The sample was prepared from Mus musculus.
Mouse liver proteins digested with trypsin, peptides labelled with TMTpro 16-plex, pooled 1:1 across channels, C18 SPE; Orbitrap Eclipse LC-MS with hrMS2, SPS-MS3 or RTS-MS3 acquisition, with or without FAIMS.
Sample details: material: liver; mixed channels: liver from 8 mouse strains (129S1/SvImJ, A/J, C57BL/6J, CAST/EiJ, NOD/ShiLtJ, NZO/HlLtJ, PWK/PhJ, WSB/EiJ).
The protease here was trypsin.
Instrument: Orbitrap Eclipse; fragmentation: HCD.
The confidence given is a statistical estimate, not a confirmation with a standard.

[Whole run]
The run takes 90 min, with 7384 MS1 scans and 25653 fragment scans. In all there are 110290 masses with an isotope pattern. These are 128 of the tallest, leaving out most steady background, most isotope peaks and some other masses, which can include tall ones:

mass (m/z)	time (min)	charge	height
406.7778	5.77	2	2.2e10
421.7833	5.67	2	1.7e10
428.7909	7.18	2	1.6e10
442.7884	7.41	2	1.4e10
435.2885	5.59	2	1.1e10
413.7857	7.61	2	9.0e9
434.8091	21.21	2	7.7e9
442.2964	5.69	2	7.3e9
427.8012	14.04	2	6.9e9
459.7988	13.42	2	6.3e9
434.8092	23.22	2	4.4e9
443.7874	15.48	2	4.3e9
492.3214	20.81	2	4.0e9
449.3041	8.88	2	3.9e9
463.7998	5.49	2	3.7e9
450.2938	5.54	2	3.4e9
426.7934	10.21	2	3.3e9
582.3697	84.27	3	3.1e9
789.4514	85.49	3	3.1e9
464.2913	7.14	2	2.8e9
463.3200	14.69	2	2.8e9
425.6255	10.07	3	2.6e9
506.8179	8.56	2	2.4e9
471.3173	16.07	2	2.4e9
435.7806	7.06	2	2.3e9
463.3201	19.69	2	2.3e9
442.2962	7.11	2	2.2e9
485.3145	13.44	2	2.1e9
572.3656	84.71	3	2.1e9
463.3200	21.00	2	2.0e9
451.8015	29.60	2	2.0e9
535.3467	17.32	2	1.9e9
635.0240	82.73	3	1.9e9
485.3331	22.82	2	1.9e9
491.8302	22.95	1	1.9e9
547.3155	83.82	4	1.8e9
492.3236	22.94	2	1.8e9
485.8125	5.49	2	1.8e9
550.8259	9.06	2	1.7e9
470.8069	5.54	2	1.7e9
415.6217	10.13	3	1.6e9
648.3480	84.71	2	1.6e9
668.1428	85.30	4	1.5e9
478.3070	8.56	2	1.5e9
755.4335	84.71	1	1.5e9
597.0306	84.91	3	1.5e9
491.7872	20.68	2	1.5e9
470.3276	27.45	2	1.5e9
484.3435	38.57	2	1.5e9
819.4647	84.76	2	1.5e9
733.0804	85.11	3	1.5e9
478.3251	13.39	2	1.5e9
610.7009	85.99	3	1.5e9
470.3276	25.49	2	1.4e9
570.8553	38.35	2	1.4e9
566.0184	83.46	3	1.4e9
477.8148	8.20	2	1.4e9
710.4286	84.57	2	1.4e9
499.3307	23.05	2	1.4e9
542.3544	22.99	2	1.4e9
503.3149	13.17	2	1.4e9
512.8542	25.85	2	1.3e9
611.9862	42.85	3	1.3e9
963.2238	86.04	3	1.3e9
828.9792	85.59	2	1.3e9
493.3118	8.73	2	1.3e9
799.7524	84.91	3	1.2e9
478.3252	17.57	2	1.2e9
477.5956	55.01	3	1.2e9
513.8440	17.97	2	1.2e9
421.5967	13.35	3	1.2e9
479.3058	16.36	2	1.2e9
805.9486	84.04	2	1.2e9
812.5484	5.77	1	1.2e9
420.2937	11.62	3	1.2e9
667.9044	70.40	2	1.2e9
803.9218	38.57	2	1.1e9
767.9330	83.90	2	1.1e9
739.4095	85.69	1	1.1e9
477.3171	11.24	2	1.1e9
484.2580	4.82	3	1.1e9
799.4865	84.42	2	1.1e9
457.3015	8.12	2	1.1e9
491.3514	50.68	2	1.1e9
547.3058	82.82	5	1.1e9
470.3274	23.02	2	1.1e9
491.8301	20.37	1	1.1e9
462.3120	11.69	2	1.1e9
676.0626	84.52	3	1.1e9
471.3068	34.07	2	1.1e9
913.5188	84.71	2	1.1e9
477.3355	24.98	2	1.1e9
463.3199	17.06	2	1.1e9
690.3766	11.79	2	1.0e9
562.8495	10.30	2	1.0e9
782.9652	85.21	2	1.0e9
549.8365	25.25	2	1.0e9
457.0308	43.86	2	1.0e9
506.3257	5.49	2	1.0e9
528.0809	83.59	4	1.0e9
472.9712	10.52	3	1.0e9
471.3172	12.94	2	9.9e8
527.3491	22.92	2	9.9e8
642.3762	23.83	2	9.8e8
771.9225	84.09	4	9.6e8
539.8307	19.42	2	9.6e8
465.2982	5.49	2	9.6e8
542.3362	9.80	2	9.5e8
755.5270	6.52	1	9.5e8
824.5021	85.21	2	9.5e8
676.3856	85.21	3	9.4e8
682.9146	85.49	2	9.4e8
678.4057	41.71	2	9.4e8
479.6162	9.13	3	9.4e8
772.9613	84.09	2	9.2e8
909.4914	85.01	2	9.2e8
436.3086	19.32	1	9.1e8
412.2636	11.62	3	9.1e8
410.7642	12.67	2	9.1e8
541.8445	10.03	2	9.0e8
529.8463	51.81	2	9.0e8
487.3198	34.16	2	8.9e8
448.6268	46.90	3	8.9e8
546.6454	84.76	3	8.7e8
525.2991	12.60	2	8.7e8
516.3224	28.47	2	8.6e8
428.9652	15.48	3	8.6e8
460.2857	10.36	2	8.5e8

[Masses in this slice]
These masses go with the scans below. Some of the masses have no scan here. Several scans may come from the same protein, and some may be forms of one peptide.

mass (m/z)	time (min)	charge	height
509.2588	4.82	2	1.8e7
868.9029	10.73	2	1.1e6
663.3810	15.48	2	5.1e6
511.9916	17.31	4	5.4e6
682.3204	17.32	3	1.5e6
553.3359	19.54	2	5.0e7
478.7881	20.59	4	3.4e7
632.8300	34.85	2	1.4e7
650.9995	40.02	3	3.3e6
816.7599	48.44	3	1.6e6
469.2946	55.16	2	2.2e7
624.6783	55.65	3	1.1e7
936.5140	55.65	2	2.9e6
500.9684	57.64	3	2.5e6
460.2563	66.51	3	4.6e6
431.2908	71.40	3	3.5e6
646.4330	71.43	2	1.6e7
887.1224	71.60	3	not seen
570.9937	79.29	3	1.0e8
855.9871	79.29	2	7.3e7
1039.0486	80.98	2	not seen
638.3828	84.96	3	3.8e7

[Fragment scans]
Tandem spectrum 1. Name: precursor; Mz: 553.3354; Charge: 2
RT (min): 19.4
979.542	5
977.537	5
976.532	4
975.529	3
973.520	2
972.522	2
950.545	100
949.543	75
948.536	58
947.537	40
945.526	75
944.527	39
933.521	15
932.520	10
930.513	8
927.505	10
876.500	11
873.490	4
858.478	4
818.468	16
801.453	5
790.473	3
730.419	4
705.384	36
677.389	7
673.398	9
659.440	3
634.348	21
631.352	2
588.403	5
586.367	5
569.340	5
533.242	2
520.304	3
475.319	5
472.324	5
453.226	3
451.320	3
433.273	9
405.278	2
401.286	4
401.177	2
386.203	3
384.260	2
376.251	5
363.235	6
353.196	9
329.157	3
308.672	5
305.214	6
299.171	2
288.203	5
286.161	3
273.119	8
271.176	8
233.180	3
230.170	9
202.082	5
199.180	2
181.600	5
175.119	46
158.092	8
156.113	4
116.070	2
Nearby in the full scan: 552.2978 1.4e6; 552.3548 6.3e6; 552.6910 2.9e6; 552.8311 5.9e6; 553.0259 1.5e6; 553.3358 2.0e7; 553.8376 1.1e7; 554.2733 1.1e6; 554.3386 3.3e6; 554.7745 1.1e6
Explained peaks: y1 +R = 175.119 | y6 = 631.352 | y7 +V = 730.419 | b1 +(+304.21)-A = 376.251 | b2 +V = 475.319 | b3 +L = 588.403 | b4 +A = 659.440 | y1-NH3 = 158.092 | y3-NH3 = 329.157 | intact tag = 305.214
Interpretation: (+304.21)-AVLATNGR 90%

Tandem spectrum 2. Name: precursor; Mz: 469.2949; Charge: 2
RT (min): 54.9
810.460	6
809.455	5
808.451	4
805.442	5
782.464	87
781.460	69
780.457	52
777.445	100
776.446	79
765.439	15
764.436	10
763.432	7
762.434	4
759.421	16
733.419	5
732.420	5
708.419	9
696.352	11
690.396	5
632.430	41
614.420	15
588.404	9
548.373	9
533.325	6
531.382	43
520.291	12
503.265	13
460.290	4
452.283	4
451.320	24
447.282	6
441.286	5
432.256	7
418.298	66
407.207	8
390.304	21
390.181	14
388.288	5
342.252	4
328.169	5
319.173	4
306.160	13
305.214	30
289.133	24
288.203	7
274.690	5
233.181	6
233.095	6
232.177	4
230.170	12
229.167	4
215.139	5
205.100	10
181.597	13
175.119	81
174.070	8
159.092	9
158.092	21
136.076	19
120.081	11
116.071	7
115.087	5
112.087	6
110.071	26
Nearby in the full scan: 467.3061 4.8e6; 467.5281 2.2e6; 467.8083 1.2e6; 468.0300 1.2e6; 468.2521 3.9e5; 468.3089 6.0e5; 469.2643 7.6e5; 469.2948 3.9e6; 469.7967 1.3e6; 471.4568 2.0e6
Explained peaks: -
Interpretation: unidentified

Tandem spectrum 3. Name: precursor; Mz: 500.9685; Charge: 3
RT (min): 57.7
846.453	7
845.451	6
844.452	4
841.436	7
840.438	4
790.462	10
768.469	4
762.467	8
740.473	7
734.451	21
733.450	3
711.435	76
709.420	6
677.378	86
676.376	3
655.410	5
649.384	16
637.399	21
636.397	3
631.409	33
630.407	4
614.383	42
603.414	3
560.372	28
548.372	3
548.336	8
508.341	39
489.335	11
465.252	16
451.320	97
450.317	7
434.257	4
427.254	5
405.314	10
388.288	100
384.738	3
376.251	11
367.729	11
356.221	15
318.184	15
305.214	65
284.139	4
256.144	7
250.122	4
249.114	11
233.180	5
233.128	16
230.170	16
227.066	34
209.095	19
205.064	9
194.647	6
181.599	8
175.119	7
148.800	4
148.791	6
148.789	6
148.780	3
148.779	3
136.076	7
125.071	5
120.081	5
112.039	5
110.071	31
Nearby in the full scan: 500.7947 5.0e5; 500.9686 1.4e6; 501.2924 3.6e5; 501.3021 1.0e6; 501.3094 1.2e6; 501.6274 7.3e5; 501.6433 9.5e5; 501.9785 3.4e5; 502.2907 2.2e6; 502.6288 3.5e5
Explained peaks: y1 +K(+304.21) = 451.320 | y2 +Y = 614.383 | y3 +P = 711.435 | y3 2+ = 356.221 | b3 +(+42.01)-SDK(+304.21) = 677.378 | b4 +L = 790.462 | b2-H2O = 227.066 | a3 = 649.384 | a4 = 762.467 | imm. Y = 136.076 | intact tag = 305.214
Interpretation: (+42.01)-SDK(+304.21)LPYK(+304.21) 45%

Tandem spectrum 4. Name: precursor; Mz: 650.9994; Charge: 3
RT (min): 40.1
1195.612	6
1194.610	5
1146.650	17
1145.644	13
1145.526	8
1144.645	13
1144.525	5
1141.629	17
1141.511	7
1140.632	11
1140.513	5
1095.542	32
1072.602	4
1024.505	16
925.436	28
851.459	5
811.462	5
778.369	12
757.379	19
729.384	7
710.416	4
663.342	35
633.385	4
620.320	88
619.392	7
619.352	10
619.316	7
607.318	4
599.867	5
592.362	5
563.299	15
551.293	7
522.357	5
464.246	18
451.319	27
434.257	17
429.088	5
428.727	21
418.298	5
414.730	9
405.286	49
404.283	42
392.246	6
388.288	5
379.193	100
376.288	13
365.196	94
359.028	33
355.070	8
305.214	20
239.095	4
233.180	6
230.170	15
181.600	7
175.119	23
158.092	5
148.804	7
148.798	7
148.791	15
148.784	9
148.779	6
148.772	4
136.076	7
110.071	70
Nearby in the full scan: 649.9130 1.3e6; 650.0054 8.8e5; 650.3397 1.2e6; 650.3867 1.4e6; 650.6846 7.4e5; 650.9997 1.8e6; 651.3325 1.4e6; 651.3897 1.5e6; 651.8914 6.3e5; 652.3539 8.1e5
Explained peaks: y1 +R = 175.119 | y6 = 663.342 | y7 +D = 778.369 | y8 +F = 925.436 | y9 +V = 1024.505 | y10 +A = 1095.542 | y11 +V = 1194.610 | b1 +(+304.21)-E = 434.257 | b2 +E = 563.299 | b3 +G = 620.320 | b4 +H = 757.379 | b4 2+ = 379.193 | b5 2+ +V = 428.727 | b6 2+ +A = 464.246 | y1-NH3 = 158.092 | a4 = 729.384 | internal-GHVA = 365.196 | imm. H = 110.071 | intact tag = 305.214 | y11 13C = 1195.612
Interpretation: (+304.21)-EEGHVAVFDATNTTR 99%

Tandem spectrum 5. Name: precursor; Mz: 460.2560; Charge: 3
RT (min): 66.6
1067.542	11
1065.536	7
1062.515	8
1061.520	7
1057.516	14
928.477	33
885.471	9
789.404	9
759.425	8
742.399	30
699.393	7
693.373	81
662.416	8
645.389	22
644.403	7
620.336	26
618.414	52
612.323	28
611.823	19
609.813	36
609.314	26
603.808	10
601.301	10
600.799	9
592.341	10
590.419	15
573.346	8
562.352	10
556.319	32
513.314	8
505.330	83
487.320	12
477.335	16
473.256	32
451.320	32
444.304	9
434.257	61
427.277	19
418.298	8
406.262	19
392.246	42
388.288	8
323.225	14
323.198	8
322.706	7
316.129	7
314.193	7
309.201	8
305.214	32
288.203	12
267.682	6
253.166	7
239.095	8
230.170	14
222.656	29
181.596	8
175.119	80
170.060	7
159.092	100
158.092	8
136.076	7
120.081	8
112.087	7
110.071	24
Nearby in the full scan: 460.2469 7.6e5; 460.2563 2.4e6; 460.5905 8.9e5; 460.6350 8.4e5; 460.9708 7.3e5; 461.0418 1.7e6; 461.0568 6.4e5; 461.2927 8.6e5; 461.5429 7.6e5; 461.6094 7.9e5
Explained peaks: y1 +R = 175.119 | y3 +LR = 444.304 | y3 2+ = 222.656 | y4 +E = 573.346 | y5 +W = 759.425 | y6 2+ +W = 473.256 | b1 +(+304.21)-E = 434.257 | b2 +W = 620.336 | y1-NH3 = 158.092 | y2-NH3 = 314.193 | y3-NH3 = 427.277 | y4-NH3 = 556.319 | y5-NH3 = 742.399 | y6-NH3 = 928.477 | a1 = 406.262 | a2 = 592.341 | imm. R-NH3 = 112.087 | imm. W = 159.092 | intact tag = 305.214
Interpretation: (+304.21)-EWWELRR 99%

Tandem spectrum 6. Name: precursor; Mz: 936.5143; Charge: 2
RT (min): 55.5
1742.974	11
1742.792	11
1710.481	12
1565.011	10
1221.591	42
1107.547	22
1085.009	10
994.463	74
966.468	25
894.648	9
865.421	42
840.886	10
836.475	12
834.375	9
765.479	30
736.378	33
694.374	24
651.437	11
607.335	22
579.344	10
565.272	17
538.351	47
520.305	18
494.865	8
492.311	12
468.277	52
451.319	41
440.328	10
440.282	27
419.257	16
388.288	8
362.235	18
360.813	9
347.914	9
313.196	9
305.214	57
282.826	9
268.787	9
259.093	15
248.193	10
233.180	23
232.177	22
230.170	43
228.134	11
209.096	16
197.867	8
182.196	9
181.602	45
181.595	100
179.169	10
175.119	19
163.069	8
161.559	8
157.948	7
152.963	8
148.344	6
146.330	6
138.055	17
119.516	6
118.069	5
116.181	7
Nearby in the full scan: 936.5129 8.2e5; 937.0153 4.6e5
Explained peaks: y1 +K(+304.21) = 451.319 | y2 +S = 538.351 | y3 +L = 651.437 | y4 +N = 765.479 | b1 +(+304.21)-G = 362.235 | b2 +G = 419.257 | b3 +T = 520.305 | b4 +S = 607.335 | b5 +E = 736.378 | b6 +E = 865.421 | b7 +E = 994.463 | b8 +I = 1107.547 | b9 +N = 1221.591 | a3 = 492.311 | a4 = 579.344 | a7 = 966.468 | intact tag = 305.214
Interpretation: (+304.21)-GGTSEEEINLSK(+304.21) 99%

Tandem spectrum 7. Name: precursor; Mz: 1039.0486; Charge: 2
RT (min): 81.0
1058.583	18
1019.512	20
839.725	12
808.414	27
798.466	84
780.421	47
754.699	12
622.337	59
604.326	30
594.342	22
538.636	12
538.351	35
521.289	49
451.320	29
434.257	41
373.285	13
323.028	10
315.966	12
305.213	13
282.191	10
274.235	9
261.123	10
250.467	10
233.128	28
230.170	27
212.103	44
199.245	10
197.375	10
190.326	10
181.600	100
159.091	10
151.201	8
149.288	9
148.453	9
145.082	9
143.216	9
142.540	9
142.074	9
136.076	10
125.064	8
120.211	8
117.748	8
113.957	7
Explained peaks: y1 +K(+304.21) = 451.320 | y2 +S = 538.351 | y4 +PY = 798.466 | y6 +PY = 1058.583 | b1 +(+304.21)-E = 434.257 | b2 +S = 521.289 | b3 +T = 622.337 | b4 +W = 808.414 | b6 +PN = 1019.512 | b3-H2O = 604.326 | a3 = 594.342 | a4 = 780.421 | internal-PN = 212.103 | internal-PY-CO = 233.128 | internal-PY = 261.123 | imm. Y = 136.076 | imm. W = 159.091 | intact tag = 305.213
Interpretation: (+304.21)-ESTWPNPYPYSK(+304.21) 99%

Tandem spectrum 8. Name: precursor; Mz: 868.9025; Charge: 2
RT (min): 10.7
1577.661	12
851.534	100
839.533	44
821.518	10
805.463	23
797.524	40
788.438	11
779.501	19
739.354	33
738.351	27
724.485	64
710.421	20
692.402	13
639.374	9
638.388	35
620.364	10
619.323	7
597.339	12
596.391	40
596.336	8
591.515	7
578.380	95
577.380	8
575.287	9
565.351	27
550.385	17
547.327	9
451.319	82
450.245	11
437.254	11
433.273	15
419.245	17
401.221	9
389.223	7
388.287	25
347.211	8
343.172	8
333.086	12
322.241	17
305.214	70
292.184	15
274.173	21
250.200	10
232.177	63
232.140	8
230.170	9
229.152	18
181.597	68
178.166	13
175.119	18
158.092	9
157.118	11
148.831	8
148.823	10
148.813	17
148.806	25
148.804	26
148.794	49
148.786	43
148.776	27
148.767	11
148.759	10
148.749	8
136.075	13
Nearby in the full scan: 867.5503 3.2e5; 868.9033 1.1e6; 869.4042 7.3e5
Explained peaks: y1 +R = 175.119 | y2 +G = 232.140 | y5 +SQQ = 575.287 | y6 +Y = 738.351 | b1 +(+304.21)-Q = 433.273 | b2 +Y = 596.336 | y1-NH3 = 158.092 | y3-NH3 = 343.172 | a3 = 639.374 | imm. Y = 136.075 | intact tag = 305.214
Interpretation: (+304.21)-QYAGC(+57.02)DYSQQGR 90%

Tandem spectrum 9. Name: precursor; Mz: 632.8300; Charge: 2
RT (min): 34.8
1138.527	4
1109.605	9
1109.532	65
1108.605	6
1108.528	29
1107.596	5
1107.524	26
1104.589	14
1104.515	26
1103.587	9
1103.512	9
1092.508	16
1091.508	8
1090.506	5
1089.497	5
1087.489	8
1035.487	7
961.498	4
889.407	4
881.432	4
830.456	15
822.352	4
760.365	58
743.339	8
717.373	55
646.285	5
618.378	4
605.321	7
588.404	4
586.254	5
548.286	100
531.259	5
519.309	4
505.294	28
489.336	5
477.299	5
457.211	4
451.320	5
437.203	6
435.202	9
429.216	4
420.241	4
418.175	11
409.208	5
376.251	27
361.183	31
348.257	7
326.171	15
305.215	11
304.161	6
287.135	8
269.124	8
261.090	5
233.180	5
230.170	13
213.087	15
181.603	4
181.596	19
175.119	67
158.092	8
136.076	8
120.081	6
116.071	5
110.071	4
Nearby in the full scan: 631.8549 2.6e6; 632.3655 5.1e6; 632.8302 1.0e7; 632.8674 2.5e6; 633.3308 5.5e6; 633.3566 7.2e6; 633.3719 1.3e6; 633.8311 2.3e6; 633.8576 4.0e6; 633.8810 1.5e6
Explained peaks: y1 +R = 175.119 | y2 +E = 304.161 | y3 +M = 435.202 | y4 +I = 548.286 | y6 +PD = 760.365 | y7 +E = 889.407 | b1 +(+304.21)-A = 376.251 | b2 +E = 505.294 | b4 +PD = 717.373 | b5 +I = 830.456 | b6 +M = 961.498 | y1-NH3 = 158.092 | y2-NH3 = 287.135 | y3-NH3 = 418.175 | y4-NH3 = 531.259 | y5-NH3 = 646.285 | y6-NH3 = 743.339 | a1 = 348.257 | a2 = 477.299 | internal-PD = 213.087 | internal-ME = 261.090 | internal-PDI = 326.171 | internal-PDIM = 457.211 | internal-PDIME = 586.254 | intact tag = 305.215
Interpretation: (+304.21)-AEPDIMER 99%

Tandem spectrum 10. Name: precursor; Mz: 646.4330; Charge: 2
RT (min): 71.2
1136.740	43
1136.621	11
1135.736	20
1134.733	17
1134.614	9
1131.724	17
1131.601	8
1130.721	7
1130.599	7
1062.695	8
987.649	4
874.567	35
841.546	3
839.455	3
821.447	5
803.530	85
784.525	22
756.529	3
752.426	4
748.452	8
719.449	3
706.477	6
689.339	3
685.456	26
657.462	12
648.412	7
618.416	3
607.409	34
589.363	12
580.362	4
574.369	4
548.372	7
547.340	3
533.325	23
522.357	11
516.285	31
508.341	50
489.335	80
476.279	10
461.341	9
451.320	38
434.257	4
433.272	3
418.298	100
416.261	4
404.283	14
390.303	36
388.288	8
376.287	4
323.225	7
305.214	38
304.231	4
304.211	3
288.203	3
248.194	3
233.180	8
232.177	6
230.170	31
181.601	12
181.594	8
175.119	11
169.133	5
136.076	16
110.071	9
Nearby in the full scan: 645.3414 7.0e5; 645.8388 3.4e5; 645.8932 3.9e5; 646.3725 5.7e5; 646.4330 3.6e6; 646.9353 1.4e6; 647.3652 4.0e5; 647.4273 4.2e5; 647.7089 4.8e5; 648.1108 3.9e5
Explained peaks: y1 +K(+304.21) = 451.320 | y2 +G = 508.341 | y3 +V = 607.409 | y4 +V = 706.477 | y5 +P = 803.530 | y6 +A = 874.567 | b1 +(+304.21)-L = 418.298 | b2 +A = 489.335 | b4 +PV = 685.456 | b5 +V = 784.525 | b6 +G = 841.546 | a1 = 390.303 | a2 = 461.341 | a4 = 657.462 | a5 = 756.529 | intact tag = 305.214
Interpretation: (+304.21)-LAPVVGK(+304.21) 99%

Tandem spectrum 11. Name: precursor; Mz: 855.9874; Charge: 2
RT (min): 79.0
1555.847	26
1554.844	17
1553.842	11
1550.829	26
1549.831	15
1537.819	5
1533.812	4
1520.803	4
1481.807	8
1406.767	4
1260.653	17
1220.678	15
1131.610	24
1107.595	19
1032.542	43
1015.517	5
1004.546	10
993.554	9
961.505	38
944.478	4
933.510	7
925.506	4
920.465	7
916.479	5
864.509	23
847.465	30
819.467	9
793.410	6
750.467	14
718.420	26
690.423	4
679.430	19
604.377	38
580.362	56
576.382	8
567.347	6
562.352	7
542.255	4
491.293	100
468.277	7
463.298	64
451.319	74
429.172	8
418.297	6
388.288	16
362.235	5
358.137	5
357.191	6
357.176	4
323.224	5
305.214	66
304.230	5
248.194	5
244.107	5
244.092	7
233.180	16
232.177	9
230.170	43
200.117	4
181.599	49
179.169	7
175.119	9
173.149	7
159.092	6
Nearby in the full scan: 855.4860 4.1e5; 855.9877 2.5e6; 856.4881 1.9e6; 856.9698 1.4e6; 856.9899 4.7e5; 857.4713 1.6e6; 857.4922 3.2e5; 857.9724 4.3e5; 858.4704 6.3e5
Explained peaks: y1 +K(+304.21) = 451.319 | y2 +E = 580.362 | y3 +V = 679.430 | y4 +A = 750.467 | y5 +N = 864.509 | y6 +E = 993.554 | y7 +N = 1107.595 | y8 +L = 1220.678 | b1 +(+304.21)-W = 491.293 | b2 +L = 604.377 | b3 +N = 718.420 | b4 +E = 847.465 | b5 +N = 961.505 | b6 +A = 1032.542 | b7 +V = 1131.610 | b8 +E = 1260.653 | y2-H2O = 562.352 | b5-NH3 = 944.478 | b6-NH3 = 1015.517 | a1 = 463.298 | a2 = 576.382 | a3 = 690.423 | a4 = 819.467 | a5 = 933.510 | a6 = 1004.546 | internal-NE = 244.092 | internal-LNE = 357.176 | internal-NEN = 358.137 | internal-NENA = 429.172 | imm. W = 159.092 | intact tag = 305.214
Interpretation: (+304.21)-WLNENAVEK(+304.21) 99%

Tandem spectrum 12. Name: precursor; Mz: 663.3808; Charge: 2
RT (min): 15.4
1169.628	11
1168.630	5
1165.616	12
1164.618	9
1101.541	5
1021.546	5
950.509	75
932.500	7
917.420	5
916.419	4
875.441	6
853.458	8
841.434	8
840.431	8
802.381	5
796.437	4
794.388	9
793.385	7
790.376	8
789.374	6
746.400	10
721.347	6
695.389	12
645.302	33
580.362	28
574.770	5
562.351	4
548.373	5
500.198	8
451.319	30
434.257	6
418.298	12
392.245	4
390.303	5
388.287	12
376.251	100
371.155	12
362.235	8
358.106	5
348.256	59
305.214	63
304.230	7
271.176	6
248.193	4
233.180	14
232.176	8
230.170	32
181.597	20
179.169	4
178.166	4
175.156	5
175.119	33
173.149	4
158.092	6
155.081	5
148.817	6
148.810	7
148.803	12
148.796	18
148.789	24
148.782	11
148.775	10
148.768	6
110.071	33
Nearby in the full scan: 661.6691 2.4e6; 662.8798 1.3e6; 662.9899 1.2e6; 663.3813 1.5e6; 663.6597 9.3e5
Explained peaks: y1 +K(+304.21) = 451.319 | y2 +E = 580.362 | y3 +D = 695.389 | y4 +T = 796.437 | y5 +G = 853.458 | y6 +P = 950.509 | b1 +(+304.21)-A = 376.251 | b5 = 746.400 | b6 +E = 875.441 | y2-H2O = 562.351 | y6-H2O = 932.500 | a1 = 348.256 | internal-PGTD = 371.155 | internal-PGTDE = 500.198 | intact tag = 305.214
Interpretation: (+304.21)-APGTDEK(+304.21) 99%

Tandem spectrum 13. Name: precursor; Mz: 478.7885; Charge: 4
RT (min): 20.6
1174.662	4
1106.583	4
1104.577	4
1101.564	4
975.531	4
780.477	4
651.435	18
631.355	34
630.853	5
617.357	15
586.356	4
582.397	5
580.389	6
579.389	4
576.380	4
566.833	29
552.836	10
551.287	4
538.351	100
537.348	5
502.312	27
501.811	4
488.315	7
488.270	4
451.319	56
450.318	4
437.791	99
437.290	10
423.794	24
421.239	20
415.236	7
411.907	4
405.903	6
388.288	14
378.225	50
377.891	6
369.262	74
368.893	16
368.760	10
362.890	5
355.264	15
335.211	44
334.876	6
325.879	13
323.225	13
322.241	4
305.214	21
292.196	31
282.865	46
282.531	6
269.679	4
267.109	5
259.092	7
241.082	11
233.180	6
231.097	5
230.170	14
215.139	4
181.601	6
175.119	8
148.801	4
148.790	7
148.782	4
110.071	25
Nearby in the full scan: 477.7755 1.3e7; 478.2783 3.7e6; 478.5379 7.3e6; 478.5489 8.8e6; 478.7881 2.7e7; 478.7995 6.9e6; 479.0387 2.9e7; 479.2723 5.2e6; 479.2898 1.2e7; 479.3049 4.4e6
Explained peaks: y1 +K(+304.21) = 451.319 | y2 +S = 538.351 | y2 2+ = 269.679 | y3 +L = 651.435 | y4 +E = 780.477 | b1 2+ +(+304.21)-K(+304.21) = 369.262 | b2 2+ +H = 437.791 | b2 3+ = 292.196 | b3 2+ +E = 502.312 | b3 3+ = 335.211 | b4 2+ +E = 566.833 | b4 3+ = 378.225 | b5 2+ +E = 631.355 | b5 3+ = 421.239 | internal-EE-CO = 231.097 | internal-EE-H2O = 241.082 | internal-EE = 259.092 | internal-HE = 267.109 | imm. H = 110.071 | intact tag = 305.214
Interpretation: (+304.21)-K(+304.21)HEEELSK(+304.21) 99%

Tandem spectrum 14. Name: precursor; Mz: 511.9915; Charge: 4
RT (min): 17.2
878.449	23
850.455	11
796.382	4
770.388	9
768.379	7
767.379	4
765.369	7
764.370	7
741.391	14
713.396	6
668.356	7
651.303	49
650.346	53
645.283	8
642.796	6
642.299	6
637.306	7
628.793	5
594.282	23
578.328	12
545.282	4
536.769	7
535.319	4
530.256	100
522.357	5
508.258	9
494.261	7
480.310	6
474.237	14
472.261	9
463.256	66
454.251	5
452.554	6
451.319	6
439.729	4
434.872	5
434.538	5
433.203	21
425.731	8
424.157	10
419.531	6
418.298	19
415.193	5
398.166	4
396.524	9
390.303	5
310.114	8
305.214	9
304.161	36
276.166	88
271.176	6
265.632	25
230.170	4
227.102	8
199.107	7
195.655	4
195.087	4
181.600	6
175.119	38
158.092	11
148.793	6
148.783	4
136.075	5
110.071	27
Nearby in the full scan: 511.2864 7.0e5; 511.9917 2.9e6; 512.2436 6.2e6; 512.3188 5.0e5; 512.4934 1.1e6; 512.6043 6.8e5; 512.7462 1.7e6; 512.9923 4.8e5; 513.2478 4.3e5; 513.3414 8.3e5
Explained peaks: y1 +R = 175.119 | y2 +E = 304.161 | y3 +E = 433.203 | y4 +P = 530.256 | y4 2+ = 265.632 | y5 +D = 645.283 | b1 +(+304.21)-I = 418.298 | b2 +C(+57.02) = 578.328 | b3 +Y = 741.391 | b4 +H = 878.449 | b4 2+ = 439.729 | b5 2+ +H = 508.258 | b6 2+ +G = 536.769 | b7 2+ +D = 594.282 | b7 3+ = 396.524 | b8 2+ +N = 651.303 | b8 3+ = 434.538 | y1-NH3 = 158.092 | y3-H2O = 415.193 | b8-H2O 2+ = 642.299 | b8-NH3 2+ = 642.796 | a1 = 390.303 | a3 = 713.396 | a4 = 850.455 | internal-HG = 195.087 | internal-PE-CO = 199.107 | internal-PE = 227.102 | internal-HGD = 310.114 | internal-HGDN = 424.157 | imm. H = 110.071 | imm. Y = 136.075 | intact tag = 305.214 | b8 3+ 13C = 434.872
Interpretation: (+304.21)-IC(+57.02)YHHGDNVDPEER 99%

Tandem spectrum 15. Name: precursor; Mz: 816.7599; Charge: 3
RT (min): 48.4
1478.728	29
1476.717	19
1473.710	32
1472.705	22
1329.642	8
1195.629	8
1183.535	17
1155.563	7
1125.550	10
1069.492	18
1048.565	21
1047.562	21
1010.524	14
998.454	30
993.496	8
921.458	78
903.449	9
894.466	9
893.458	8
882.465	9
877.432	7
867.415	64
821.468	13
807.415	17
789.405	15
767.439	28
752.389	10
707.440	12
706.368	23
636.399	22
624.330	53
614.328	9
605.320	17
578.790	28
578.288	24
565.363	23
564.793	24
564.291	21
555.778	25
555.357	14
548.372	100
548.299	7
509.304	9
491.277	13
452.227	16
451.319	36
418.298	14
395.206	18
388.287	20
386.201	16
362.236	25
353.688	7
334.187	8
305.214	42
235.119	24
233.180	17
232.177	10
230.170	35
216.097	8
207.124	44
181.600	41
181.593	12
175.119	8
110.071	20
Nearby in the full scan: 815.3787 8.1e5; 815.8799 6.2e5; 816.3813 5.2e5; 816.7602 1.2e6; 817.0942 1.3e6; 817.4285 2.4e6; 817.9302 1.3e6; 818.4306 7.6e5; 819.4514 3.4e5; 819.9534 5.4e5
Explained peaks: y1 +K(+304.21) = 451.319 | y2 +P = 548.372 | y5 +GSE = 821.468 | y7 +PE = 1047.562 | b1 +(+304.21)-G = 362.236 | b2 +E = 491.277 | b3 +G = 548.299 | b4 +G = 605.320 | b5 +T = 706.368 | b6 +T = 807.415 | b7 +N = 921.458 | b9 +PH = 1155.563 | b9 2+ = 578.288 | b6-H2O = 789.405 | b7-H2O = 903.449 | b15-H2O 2+ = 877.432 | a7 = 893.458 | internal-GGT = 216.097 | internal-PHV = 334.187 | imm. H = 110.071 | intact tag = 305.214 | b9 2+ 13C = 578.790 | a7 13C = 894.466 | y7 13C = 1048.565
Interpretation: (+304.21)-GEGGTTNPHVFPEGSEPK(+304.21) 99%

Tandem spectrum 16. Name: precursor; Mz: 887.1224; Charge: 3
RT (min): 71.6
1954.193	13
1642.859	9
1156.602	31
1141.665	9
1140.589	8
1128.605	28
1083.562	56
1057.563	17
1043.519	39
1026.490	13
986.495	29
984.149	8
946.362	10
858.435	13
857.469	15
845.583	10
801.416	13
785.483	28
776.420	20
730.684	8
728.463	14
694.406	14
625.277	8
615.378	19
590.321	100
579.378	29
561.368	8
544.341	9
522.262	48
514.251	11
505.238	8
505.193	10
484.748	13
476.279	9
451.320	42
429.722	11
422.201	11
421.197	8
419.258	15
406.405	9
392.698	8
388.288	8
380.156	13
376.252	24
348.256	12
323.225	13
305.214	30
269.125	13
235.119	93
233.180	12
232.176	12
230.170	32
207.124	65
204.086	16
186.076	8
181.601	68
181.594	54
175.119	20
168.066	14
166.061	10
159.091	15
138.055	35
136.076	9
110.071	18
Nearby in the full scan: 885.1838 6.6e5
Explained peaks: y1 +K(+304.21) = 451.320 | y2 +Q = 579.378 | y3 +D = 694.406 | y4 +Y = 857.469 | y6 +PE = 1083.562 | b1 +(+304.21)-N = 419.258 | b2 +G = 476.279 | b3 +N = 590.321 | b5 +PN = 801.416 | b6 +G = 858.435 | b7 +Q = 986.495 | b8 +G = 1043.519 | b9 +L = 1156.602 | y2-H2O = 561.368 | b8-NH3 = 1026.490 | a9 = 1128.605 | internal-GNP = 269.125 | internal-PHW = 421.197 | internal-PEYD = 505.193 | imm. H = 110.071 | imm. Y = 136.076 | imm. W = 159.091 | intact tag = 305.214
Interpretation: (+304.21)-NGNPNGQGLPHWPEYDQK(+304.21) 99%

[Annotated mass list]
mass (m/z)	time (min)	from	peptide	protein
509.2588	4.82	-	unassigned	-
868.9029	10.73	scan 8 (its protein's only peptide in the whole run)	(+304.21)-QYAGC(+57.02)DYSQQGR	Yipf5 (rests on one peptide)
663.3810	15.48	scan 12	(+304.21)-APGTDEK(+304.21)	Slc39a14
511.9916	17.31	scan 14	(+304.21)-IC(+57.02)YHHGDNVDPEER	Pipox
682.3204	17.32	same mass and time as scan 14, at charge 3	(+304.21)-IC(+57.02)YHHGDNVDPEER	Pipox
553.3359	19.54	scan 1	(+304.21)-AVLATNGR	Hsd3b5
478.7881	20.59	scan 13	(+304.21)-K(+304.21)HEEELSK(+304.21)	Hsd3b5
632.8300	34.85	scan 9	(+304.21)-AEPDIMER	Pipox
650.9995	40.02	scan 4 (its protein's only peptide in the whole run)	(+304.21)-EEGHVAVFDATNTTR	Pfkfb1 (rests on one peptide)
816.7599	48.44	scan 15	(+304.21)-GEGGTTNPHVFPEGSEPK(+304.21)	Otub1
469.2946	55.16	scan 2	unassigned	-
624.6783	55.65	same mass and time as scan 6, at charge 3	(+304.21)-GGTSEEEINLSK(+304.21)	Ces1e
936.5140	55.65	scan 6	(+304.21)-GGTSEEEINLSK(+304.21)	Ces1e
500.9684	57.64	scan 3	(+42.01)-SDK(+304.21)LPYK(+304.21) (only a guess)	Ahcy, if the peptide is right
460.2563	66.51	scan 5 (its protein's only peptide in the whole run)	(+304.21)-EWWELRR	Sult1a1 (rests on one peptide)
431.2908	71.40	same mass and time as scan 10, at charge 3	(+304.21)-LAPVVGK(+304.21)	Pipox
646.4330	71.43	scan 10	(+304.21)-LAPVVGK(+304.21)	Pipox
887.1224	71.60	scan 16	(+304.21)-NGNPNGQGLPHWPEYDQK(+304.21)	Ces1e
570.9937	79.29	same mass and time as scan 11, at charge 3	(+304.21)-WLNENAVEK(+304.21)	Ahcy
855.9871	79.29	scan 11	(+304.21)-WLNENAVEK(+304.21)	Ahcy
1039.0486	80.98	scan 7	(+304.21)-ESTWPNPYPYSK(+304.21)	Hsd3b5
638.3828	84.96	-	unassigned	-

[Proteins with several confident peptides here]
- Scans 1, 7 and 13: 3 peptides of NADPH-dependent 3-keto-steroid reductase Hsd3b5 (Hsd3b5, Q61694). These scans cover residues 42-49, 148-159 and 165-172 of its 373 residues.
- Scans 6 and 16: 2 peptides of Carboxylesterase 1E (Ces1e, Q64176). These scans cover residues 482-493 and 505-522 of its 562 residues.
- Scans 9, 10 and 14: 3 peptides of Peroxisomal sarcosine oxidase (Pipox, Q9D826). These scans cover residues 270-283, 311-318 and 353-359 of its 390 residues.